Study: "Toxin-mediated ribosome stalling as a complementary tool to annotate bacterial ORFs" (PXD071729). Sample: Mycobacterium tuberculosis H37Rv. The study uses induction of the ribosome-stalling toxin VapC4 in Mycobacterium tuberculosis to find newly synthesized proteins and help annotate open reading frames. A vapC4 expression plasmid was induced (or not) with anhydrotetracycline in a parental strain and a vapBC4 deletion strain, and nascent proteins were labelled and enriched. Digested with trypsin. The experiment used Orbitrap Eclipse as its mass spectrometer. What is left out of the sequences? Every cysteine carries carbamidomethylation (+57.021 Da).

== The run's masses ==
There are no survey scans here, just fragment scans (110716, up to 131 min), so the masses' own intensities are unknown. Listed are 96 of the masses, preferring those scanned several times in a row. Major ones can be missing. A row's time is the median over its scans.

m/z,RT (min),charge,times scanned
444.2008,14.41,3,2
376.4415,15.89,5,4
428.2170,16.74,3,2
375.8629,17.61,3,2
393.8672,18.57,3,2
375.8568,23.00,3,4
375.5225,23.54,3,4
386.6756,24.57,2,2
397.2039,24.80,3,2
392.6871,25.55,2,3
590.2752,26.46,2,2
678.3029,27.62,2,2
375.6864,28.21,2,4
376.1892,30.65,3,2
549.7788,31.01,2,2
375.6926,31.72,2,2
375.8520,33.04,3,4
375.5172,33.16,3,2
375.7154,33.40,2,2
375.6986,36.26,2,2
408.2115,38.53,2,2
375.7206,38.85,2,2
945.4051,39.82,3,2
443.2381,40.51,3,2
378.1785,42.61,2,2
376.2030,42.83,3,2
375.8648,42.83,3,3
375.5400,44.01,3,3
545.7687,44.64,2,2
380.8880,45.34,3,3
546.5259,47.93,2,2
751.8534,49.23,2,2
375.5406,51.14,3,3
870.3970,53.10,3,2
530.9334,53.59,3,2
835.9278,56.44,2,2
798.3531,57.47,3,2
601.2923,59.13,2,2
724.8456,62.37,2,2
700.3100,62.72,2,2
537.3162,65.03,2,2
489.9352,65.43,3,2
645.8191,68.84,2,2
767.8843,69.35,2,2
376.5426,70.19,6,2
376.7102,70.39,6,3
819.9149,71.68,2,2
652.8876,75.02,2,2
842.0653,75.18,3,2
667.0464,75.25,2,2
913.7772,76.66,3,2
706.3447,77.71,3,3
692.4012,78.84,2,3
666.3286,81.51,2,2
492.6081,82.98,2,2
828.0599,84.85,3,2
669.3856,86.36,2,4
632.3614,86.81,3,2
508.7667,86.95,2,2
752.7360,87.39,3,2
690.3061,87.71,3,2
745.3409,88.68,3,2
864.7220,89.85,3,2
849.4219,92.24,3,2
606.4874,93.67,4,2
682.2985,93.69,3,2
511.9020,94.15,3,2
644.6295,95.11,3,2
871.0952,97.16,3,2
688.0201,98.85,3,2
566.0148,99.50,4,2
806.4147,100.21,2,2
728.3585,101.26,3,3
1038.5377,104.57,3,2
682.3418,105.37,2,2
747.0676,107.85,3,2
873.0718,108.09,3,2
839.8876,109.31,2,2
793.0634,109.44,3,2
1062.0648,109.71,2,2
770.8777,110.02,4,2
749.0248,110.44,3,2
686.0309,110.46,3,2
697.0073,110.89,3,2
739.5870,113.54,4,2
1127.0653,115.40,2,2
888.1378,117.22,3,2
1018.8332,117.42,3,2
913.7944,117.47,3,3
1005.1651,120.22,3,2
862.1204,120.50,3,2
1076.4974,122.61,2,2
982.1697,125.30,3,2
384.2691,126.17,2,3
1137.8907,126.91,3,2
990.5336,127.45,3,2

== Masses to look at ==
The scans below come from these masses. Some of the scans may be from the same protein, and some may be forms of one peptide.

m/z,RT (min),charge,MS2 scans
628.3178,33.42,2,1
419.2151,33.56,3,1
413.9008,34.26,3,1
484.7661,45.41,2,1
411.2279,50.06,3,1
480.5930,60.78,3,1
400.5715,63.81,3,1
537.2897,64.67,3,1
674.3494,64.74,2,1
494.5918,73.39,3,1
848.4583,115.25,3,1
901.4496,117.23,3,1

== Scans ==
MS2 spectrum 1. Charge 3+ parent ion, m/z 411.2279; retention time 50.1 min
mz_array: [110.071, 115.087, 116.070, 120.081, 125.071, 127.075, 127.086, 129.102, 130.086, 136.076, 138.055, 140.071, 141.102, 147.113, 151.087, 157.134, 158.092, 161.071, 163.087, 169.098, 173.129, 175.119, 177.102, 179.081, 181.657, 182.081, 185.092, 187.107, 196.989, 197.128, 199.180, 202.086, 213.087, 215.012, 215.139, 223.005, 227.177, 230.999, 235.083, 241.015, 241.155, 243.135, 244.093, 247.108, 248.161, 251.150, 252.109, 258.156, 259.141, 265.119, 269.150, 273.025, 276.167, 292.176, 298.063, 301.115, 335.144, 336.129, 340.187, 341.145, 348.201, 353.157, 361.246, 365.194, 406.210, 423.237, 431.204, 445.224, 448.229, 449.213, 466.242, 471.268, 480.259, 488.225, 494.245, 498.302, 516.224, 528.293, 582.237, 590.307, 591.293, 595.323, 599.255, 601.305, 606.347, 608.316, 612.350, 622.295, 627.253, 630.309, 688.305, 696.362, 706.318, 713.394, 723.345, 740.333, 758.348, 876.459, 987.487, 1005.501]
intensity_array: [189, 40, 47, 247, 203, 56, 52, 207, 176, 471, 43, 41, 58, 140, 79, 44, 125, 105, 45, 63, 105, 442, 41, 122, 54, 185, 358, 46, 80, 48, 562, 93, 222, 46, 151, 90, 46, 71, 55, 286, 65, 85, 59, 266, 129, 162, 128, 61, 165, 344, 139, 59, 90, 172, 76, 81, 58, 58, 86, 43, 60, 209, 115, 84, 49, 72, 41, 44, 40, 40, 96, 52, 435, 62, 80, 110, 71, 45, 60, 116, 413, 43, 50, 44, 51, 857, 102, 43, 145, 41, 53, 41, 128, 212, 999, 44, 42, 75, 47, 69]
Explained peaks:
147.113: y1 +K
248.161: y2 +T
361.246: y3 +L
498.302: y4 +H
612.350: y5 +N
713.394: y6 +T
876.459: y7 +Y
1005.501: y8 +E
227.177: b2 +LI
129.102: y1-H2O
130.086: y1-NH3
116.070: y2-NH3^2
595.323: y5-NH3
696.362: y6-NH3
348.201: y6-H2O^2
987.487: y8-H2O
494.245: y8-H2O^2
199.180: a2
335.144: internal TNH-H2O
353.157: internal TNH
365.194: internal NHL
466.242: internal TNHL
516.224: internal YTNH
110.071: H immonium
136.076: Y immonium
Call: LIEYTNHLTK
Match probability: 0.99
Close rivals: n/a

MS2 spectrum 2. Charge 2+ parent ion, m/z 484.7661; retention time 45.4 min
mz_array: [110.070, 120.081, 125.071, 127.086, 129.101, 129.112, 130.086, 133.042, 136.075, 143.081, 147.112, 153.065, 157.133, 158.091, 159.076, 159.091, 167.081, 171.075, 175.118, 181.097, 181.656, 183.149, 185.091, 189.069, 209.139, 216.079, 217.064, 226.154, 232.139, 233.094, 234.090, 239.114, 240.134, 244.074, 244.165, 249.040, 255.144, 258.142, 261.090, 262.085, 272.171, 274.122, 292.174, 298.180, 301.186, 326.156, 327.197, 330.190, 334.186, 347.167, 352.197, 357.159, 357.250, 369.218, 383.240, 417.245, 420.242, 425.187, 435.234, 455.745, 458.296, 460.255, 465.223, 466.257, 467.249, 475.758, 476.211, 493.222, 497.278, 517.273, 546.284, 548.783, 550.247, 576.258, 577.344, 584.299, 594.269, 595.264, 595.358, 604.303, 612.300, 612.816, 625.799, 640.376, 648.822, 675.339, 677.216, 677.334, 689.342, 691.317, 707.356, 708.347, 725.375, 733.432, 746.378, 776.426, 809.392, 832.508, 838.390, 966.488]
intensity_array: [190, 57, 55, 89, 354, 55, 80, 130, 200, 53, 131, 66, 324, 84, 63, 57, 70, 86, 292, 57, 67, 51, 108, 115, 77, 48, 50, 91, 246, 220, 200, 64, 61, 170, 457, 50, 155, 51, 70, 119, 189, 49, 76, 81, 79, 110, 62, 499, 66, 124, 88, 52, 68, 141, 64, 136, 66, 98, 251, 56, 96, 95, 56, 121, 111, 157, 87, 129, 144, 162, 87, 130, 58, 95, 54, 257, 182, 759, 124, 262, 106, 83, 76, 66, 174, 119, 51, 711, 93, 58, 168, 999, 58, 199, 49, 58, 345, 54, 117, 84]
Explained peaks:
147.112: y1 +K
244.165: y2 +P
357.250: y3 +L
458.296: y4 +T
595.358: y5 +H
298.180: y5^2
420.242: y7^2 +ML
261.090: b2 +EM
129.101: y1-H2O
130.086: y1-NH3
226.154: y2-H2O
577.344: y5-H2O
493.222: b4-H2O
594.269: b5-H2O
707.356: b6-H2O
233.094: a2
475.758: precursor-H2O^2
110.070: H immonium
Call: EMLHTLPK
Match probability: 0.99
Close rivals: n/a
Likely interfering peptide: KVVQYSAASGLDGR (3+), giving y1 175.118, y2 232.139, y3 347.167, y5 517.273, y6 604.303, y7 675.339, y8 746.378, b7 776.426

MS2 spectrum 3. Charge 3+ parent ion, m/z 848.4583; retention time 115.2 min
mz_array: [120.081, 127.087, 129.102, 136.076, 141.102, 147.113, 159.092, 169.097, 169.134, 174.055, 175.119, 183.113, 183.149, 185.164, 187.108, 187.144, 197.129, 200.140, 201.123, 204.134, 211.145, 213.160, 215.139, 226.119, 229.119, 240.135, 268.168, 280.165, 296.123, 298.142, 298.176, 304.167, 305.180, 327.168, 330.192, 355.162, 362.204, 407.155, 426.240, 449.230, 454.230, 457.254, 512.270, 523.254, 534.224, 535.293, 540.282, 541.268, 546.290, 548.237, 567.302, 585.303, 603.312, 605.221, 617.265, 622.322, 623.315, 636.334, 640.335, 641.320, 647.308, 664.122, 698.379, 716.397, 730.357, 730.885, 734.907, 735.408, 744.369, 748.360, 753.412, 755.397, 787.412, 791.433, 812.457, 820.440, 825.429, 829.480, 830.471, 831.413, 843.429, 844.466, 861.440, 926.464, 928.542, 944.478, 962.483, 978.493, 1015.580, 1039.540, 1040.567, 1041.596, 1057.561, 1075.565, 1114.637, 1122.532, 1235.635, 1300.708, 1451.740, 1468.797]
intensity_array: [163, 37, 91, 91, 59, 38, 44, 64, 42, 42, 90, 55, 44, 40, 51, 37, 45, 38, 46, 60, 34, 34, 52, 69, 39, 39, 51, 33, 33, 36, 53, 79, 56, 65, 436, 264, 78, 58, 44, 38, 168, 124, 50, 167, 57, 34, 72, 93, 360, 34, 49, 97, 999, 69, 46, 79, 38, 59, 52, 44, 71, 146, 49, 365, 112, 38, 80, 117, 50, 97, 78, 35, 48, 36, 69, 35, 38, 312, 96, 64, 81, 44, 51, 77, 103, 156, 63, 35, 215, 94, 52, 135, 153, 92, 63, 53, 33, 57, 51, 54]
Explained peaks:
147.113: y1 +K
204.134: y2 +G
305.180: y3 +T
362.204: y4 +G
449.230: y5 +S
546.290: y6 +P
603.312: y7 +G
716.397: y8 +L
829.480: y9 +L
928.542: y10 +V
1015.580: y11 +S
1114.637: y12 +V
1300.708: y14 +GE
1468.797: y16 +PA
734.907: y16^2
791.433: y17^2 +I
304.167: b2 +IW(+3.99)
548.237: b4 +ED
647.308: b5 +V
748.360: b6 +T
861.440: b7 +L
962.483: b8 +T
1075.565: b9 +I
129.102: y1-H2O
187.108: y2-NH3
585.303: y7-H2O
698.379: y8-H2O
812.457: y9-NH3
843.429: b7-H2O
944.478: b8-H2O
1057.561: b9-H2O
141.102: internal PA-CO
169.097: internal PA
183.113: internal VT-H2O
183.149: internal IP-CO
185.164: internal VL-CO
187.144: internal TL-CO
197.129: internal TL-H2O
201.123: internal VT
211.145: internal IP
213.160: internal VL
215.139: internal TL
226.119: internal PAG
229.119: internal EV
268.168: internal LGP
355.162: internal PAGE
454.230: internal PAGEV
534.224: internal W(+3.99)EDV
159.092: W immonium
735.408: y16^2 iso1
Call: IW(+3.99)EDVTLTIPAGEVSVLLGPSGTGK
Match probability: 0.90
Close rivals: n/a

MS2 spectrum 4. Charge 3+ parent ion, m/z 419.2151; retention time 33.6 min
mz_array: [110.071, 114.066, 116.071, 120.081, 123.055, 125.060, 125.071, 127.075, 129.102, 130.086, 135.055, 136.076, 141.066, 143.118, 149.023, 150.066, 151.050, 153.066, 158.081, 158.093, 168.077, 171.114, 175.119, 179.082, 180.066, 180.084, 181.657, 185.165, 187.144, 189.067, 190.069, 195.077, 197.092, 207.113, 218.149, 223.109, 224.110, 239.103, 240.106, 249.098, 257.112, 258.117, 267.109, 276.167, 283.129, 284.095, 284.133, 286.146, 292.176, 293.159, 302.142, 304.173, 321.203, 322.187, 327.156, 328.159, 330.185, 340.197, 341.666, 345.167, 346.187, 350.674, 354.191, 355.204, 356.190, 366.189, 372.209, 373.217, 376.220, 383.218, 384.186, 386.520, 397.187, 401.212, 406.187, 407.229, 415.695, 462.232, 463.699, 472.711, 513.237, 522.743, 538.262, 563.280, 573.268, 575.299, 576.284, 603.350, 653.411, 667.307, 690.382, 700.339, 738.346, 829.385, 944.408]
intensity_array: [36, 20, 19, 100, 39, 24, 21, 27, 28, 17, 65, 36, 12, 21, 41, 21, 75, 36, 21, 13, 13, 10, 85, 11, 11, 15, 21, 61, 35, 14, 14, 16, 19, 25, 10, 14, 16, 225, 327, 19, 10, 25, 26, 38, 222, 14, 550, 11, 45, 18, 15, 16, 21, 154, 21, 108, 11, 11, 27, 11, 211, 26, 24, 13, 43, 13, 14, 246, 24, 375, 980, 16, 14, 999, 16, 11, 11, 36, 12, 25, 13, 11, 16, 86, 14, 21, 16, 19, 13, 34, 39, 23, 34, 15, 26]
Explained peaks:
175.119: y1 +R
276.167: y2 +T
462.232: y4 +GE
563.280: y5 +T
700.339: y6 +H
350.674: y6^2
829.385: y7 +E
944.408: y8 +D
472.711: y8^2
158.093: y1-NH3
223.109: y4-NH3^2
341.666: y6-H2O^2
406.187: y7-H2O^2
463.699: y8-H2O^2
513.237: y9-H2O^2
185.165: a2
110.071: H immonium
Call: LVVDEHTGETR
Match probability: 0.90
Close rivals: n/a

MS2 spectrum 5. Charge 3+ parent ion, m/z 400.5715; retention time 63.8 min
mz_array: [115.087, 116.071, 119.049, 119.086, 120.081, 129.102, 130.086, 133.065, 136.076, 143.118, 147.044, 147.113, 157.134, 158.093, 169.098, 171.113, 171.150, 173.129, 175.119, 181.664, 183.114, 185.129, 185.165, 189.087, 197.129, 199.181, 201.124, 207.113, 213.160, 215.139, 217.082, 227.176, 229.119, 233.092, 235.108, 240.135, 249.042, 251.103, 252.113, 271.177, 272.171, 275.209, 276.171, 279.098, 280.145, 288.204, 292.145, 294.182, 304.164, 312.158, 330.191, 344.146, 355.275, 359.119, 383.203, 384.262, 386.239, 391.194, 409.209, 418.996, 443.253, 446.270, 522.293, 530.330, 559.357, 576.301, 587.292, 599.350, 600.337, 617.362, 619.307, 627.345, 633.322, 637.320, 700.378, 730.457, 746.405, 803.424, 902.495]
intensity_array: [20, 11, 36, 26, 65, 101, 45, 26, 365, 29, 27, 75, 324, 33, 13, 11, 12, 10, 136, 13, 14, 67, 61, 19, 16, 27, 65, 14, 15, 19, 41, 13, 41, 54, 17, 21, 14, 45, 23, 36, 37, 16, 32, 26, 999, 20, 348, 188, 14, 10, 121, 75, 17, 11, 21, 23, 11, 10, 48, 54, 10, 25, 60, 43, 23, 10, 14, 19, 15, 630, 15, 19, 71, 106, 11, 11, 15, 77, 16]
Explained peaks:
147.113: y1 +K
275.209: y2 +K
576.301: y5 +GDE
633.322: y6 +G
746.405: y7 +L
803.424: y8 +G
902.495: y9 +V
185.129: b2 +LA
129.102: y1-H2O
130.086: y1-NH3
386.239: y3-H2O
157.134: a2
359.119: internal GGDE
Call: LALVGLGGDEKK
Match probability: 0.99
Close rivals: n/a

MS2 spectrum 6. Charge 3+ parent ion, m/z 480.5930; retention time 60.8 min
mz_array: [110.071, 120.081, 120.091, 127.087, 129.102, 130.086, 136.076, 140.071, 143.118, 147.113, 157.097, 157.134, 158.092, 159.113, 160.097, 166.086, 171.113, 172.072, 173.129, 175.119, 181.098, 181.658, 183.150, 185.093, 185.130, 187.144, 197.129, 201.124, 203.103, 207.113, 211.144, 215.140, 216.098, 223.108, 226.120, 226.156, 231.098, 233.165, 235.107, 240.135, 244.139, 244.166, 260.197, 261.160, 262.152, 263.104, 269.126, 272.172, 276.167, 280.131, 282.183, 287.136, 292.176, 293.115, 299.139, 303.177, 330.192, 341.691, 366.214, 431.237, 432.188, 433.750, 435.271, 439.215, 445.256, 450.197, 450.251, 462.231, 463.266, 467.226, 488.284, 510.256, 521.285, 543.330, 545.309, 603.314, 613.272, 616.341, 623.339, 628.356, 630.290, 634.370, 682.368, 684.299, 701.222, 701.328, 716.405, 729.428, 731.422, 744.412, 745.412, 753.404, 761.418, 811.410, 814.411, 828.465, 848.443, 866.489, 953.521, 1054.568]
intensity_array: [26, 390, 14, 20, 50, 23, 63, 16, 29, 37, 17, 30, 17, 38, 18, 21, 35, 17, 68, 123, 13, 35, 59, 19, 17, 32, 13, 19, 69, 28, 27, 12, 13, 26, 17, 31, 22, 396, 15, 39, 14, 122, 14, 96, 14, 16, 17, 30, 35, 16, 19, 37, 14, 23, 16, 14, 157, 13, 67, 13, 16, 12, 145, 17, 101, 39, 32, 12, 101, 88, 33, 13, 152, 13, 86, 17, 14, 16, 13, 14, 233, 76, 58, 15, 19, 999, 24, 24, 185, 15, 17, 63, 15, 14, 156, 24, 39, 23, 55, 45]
Explained peaks:
147.113: y1 +K
244.166: y2 +P
488.284: y4 +PF
545.309: y5 +G
682.368: y6 +H
341.691: y6^2
753.404: y7 +A
866.489: y8 +L
433.750: y8^2
953.521: y9 +S
1054.568: y10 +T
171.113: b2 +LG
129.102: y1-H2O
130.086: y1-NH3
226.156: y2-H2O
143.118: a2
110.071: H immonium
120.081: F immonium
Call: LGNTTSLAHGPFPK
Match probability: 0.99
Close rivals: n/a
Likely interfering peptide: FLAYYER (2+), giving y1 175.119, b2 261.160, y3 467.226, y4 630.290, y5 701.328, y6 814.411

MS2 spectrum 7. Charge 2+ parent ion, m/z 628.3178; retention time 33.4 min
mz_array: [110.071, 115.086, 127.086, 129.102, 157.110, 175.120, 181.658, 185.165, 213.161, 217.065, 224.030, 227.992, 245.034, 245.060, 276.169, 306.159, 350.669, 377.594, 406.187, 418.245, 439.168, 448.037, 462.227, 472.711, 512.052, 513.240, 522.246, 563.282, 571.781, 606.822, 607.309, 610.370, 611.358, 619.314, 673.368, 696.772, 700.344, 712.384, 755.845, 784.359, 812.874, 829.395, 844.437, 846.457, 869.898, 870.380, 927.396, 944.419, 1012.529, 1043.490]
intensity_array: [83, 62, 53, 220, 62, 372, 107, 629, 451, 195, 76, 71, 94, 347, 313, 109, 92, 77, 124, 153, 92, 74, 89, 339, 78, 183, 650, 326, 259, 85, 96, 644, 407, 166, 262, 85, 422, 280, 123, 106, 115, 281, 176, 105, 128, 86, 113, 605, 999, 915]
Same neutral mass as scan 4, at another charge and at about the same time. Shared peaks include that scan's y2, y4, y5, y6, y6^2, y7, y8 and y8^2.
Explained peaks:
175.120: y1 +R
276.169: y2 +T
462.227: y4 +GE
563.282: y5 +T
700.344: y6 +H
350.669: y6^2
829.395: y7 +E
944.419: y8 +D
472.711: y8^2
1043.490: y9 +V
522.246: y9^2
571.781: y10^2 +V
213.161: b2 +LV
157.110: y1-H2O
406.187: y7-H2O^2
927.396: y8-NH3
513.240: y9-H2O^2
185.165: a2
619.314: precursor-H2O^2
110.071: H immonium
Call: LVVDEHTGETR
Match probability: 0.99
Close rivals: n/a

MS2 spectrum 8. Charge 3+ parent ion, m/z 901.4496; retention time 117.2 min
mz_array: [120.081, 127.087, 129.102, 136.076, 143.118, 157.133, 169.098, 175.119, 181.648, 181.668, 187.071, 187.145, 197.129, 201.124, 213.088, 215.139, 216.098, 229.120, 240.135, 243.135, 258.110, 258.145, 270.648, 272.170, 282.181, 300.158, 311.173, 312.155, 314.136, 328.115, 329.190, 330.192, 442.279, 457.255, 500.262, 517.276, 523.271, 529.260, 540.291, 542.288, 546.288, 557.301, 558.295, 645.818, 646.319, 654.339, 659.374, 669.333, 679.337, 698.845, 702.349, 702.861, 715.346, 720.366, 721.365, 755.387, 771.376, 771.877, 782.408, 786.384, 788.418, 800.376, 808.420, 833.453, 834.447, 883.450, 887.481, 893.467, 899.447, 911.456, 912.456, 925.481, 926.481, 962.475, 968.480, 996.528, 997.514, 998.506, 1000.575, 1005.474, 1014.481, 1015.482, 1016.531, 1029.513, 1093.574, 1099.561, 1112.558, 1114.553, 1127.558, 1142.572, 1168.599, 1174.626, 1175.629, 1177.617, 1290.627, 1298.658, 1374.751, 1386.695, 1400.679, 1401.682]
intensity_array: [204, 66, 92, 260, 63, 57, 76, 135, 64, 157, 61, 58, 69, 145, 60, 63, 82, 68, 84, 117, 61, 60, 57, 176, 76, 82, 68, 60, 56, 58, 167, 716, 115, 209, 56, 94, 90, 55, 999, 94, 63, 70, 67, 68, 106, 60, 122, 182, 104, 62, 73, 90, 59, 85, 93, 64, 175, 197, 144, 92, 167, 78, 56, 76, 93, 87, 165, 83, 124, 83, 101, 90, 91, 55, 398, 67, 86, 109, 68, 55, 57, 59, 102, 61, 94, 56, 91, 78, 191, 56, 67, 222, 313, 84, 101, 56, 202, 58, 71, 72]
Explained peaks:
175.119: y1 +R
540.291: y5
270.648: y5^2
669.333: y6 +E
782.408: y7 +L
911.456: y8 +E
968.480: y9 +G
1168.599: y11 +SL
800.376: b9
899.447: b10 +V
998.506: b11 +V
1127.558: b12 +E
1290.627: b13 +Y
523.271: y5-NH3
311.173: b4-H2O
157.133: a2
1099.561: a12
216.098: internal AGS
240.135: internal SAV-H2O
258.145: internal SAV
300.158: internal LGE
314.136: internal PDT
136.076: Y immonium
912.456: y8 iso1
Call: IAGSPDTSAVVEYLESLGELEPPGNR isolated at M+2
Match probability: 0.90
Close rivals: n/a

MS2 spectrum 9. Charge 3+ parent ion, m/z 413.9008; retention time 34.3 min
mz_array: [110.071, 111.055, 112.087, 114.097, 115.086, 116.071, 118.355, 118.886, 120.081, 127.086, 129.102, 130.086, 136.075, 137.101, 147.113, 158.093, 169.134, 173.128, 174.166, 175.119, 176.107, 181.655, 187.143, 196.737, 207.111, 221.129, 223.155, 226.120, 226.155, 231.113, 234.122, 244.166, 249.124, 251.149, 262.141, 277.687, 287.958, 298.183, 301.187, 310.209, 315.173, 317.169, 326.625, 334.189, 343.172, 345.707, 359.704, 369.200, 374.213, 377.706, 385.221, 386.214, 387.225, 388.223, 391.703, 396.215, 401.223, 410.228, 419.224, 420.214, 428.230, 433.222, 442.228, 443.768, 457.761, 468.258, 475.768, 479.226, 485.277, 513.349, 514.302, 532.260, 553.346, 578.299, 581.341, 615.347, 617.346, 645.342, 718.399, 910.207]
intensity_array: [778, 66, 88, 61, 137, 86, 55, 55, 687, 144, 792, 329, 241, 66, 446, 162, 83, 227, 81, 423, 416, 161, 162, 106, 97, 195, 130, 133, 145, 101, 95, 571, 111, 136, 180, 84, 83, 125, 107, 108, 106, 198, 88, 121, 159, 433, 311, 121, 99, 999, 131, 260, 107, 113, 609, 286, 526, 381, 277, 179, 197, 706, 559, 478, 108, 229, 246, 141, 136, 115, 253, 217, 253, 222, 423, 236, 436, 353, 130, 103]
Compared with scan 2, this peptide measures about 271.16 Da heavier. Recurring here: that scan's y1, y2 and y5^2. Shifted by that mass: that scan's b2 to 532.260 (b4 here).
Explained peaks:
147.113: y1 +K
244.166: y2 +P
298.183: y5^2 +HTL
385.221: b3 +VRE
532.260: b4 +M(+15.99)
645.342: b5 +L
391.703: b6^2 +H
442.228: b7^2 +T
129.102: y1-H2O
130.086: y1-NH3
226.155: y2-H2O
120.081: b2-NH3^2
468.258: b4-CH4SO
581.341: b5-CH4SO
718.399: b6-CH4SO
433.222: b7-H2O^2
617.346: a5
110.071: H immonium
112.087: R-NH3 immonium
Call: VREM(+15.99)LHTLPK
Match probability: 0.99
Close rivals: n/a

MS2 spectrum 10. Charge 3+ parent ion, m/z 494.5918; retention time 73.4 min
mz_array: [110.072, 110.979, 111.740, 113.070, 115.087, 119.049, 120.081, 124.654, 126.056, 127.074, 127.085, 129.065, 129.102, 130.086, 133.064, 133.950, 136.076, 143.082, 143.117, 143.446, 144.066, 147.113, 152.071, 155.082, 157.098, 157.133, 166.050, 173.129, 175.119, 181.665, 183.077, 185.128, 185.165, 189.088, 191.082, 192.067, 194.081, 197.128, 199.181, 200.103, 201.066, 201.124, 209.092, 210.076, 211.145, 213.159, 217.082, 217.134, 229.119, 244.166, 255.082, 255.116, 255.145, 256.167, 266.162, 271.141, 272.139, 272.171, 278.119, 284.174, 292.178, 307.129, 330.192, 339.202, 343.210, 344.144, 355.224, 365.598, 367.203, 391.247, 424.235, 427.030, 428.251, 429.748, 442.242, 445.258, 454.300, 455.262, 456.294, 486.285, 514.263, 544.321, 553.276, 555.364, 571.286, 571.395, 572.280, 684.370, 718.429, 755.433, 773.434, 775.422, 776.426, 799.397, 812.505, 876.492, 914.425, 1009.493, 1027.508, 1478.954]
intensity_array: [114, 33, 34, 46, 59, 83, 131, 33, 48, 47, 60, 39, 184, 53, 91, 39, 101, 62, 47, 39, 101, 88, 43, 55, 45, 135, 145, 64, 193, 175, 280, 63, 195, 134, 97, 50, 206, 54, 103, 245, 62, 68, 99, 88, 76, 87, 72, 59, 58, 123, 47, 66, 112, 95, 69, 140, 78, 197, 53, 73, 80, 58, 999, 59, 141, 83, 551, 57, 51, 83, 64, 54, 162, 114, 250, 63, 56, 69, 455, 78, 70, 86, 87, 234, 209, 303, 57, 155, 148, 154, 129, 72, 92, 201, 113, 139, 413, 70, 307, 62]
Explained peaks:
147.113: y1 +K
284.174: y2 +H
442.242: y4 +GT
571.286: y5 +E
684.370: y6 +L
799.397: y7 +D
914.425: y8 +D
1027.508: y9 +L
514.263: y9^2
200.103: b2 +AQ
271.141: b3 +A
455.262: b5 +AI
129.102: y1-H2O
130.086: y1-NH3
266.162: y2-H2O
424.235: y4-H2O
553.276: y5-H2O
1009.493: y9-H2O
183.077: b2-NH3
256.167: internal AAI
344.144: internal LDD
110.072: H immonium
Call: AQAAILDDLEGTHK
Match probability: 0.99
Close rivals: n/a

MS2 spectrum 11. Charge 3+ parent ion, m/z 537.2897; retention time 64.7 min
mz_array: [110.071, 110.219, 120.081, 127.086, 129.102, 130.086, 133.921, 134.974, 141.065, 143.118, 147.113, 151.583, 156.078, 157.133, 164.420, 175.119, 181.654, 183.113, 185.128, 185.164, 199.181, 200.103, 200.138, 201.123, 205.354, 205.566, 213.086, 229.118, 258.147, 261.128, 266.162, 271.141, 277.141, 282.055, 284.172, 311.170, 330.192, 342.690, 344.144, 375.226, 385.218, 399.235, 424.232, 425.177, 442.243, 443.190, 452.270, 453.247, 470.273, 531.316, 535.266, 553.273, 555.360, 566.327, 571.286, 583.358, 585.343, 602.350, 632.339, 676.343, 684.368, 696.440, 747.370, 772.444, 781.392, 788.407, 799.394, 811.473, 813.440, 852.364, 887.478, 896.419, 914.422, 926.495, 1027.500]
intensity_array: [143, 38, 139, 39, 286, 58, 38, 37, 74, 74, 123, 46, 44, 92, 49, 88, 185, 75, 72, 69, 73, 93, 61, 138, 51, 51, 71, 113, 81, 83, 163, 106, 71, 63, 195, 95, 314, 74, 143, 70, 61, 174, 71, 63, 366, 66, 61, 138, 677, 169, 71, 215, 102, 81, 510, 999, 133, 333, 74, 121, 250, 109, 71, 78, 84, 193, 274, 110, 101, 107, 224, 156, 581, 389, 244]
Compared with scan 10, this peptide measures about 128.09 Da heavier. Shared peaks include that scan's y1, y2, y4, y5, y6, y7, y8 and y9. Moved by the same mass: that scan's b3 to 399.235 (b4 here), b5 to 583.358 (b6 here).
Explained peaks:
147.113: y1 +K
284.172: y2 +H
385.218: y3 +T
442.243: y4 +G
571.286: y5 +E
684.368: y6 +L
342.690: y6^2
799.394: y7 +D
914.422: y8 +D
1027.500: y9 +L
200.138: b2 +KA
399.235: b4 +QA
470.273: b5 +A
583.358: b6 +I
696.440: b7 +L
811.473: b8 +D
926.495: b9 +D
129.102: y1-H2O
130.086: y1-NH3
266.162: y2-H2O
424.232: y4-H2O
553.273: y5-H2O
277.141: y5-H2O^2
781.392: y7-H2O
896.419: y8-H2O
183.113: b2-NH3
311.170: b3-NH3
453.247: b5-NH3
566.327: b6-NH3
555.360: a6
157.133: internal AI-CO
185.128: internal AI
200.103: internal AQ
201.123: internal LD-CO
229.118: internal LD
271.141: internal AQA
344.144: internal LDD
425.177: internal EGTH
110.071: H immonium
Call: KAQAAILDDLEGTHK
Match probability: 0.99
Close rivals: n/a

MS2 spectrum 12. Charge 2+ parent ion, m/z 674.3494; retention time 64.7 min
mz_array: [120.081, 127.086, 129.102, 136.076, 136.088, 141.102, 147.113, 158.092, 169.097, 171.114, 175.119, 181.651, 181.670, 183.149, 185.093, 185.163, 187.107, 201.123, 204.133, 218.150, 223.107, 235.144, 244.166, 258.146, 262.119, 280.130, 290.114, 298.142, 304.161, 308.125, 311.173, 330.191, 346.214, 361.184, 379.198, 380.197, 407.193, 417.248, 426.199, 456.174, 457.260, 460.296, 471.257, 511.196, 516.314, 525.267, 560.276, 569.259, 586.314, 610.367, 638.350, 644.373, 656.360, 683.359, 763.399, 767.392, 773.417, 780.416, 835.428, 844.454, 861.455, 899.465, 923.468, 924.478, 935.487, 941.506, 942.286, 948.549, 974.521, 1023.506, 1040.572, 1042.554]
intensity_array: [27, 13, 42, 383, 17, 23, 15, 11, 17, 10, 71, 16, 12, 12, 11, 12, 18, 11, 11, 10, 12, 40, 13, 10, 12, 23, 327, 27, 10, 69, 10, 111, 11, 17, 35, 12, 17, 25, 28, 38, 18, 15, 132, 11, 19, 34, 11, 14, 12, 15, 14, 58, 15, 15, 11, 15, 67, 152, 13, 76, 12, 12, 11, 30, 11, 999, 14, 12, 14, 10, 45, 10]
Explained peaks:
175.119: y1 +R
304.161: y2 +E
417.248: y3 +I
516.314: y4 +V
644.373: y5 +Q
773.417: y6 +E
844.454: y7 +A
941.506: y8 +P
471.257: y8^2
1040.572: y9 +V
308.125: b3 +GSY
407.193: b4 +V
158.092: y1-NH3
924.478: y8-NH3
290.114: b3-H2O
280.130: a3
379.198: a4
141.102: internal PA-CO
169.097: internal PA
298.142: internal PAE
426.199: internal PAEQ
525.267: internal PAEQV
638.350: internal PAEQVI
136.076: Y immonium
Call: GSYVPAEQVIER
Match probability: 0.99
Close rivals: n/a

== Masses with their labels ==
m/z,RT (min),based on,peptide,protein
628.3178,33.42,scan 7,LVVDEHTGETR,leuS
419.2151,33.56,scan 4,LVVDEHTGETR,leuS
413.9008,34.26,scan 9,VREM(+15.99)LHTLPK,mkl
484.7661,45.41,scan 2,EMLHTLPK,mkl
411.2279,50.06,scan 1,LIEYTNHLTK,leuS
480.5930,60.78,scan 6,LGNTTSLAHGPFPK,leuS
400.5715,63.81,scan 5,LALVGLGGDEKK,mkl
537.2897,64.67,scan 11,KAQAAILDDLEGTHK,mkl
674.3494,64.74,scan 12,GSYVPAEQVIER,leuS
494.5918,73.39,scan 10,AQAAILDDLEGTHK,mkl
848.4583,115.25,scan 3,IW(+3.99)EDVTLTIPAGEVSVLLGPSGTGK,mkl
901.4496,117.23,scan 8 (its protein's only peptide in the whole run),IAGSPDTSAVVEYLESLGELEPPGNR isolated at M+2,nusA (rests on one peptide)

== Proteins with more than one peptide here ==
- Scans 1, 4, 6, 7 and 12: 4 peptides of Leucine--tRNA ligase (leuS, P9WFV1). These scans cover residues 707-718, 796-806, 844-853 and 886-899 of its 969 residues.
- Scans 2, 3, 5, 9, 10 and 11: 6 peptides of Probable ribonucleotide transport ATP-binding protein mkl (mkl, P9WQL5). These scans cover residues 42-66, 148-159 and 327-351 of its 359 residues.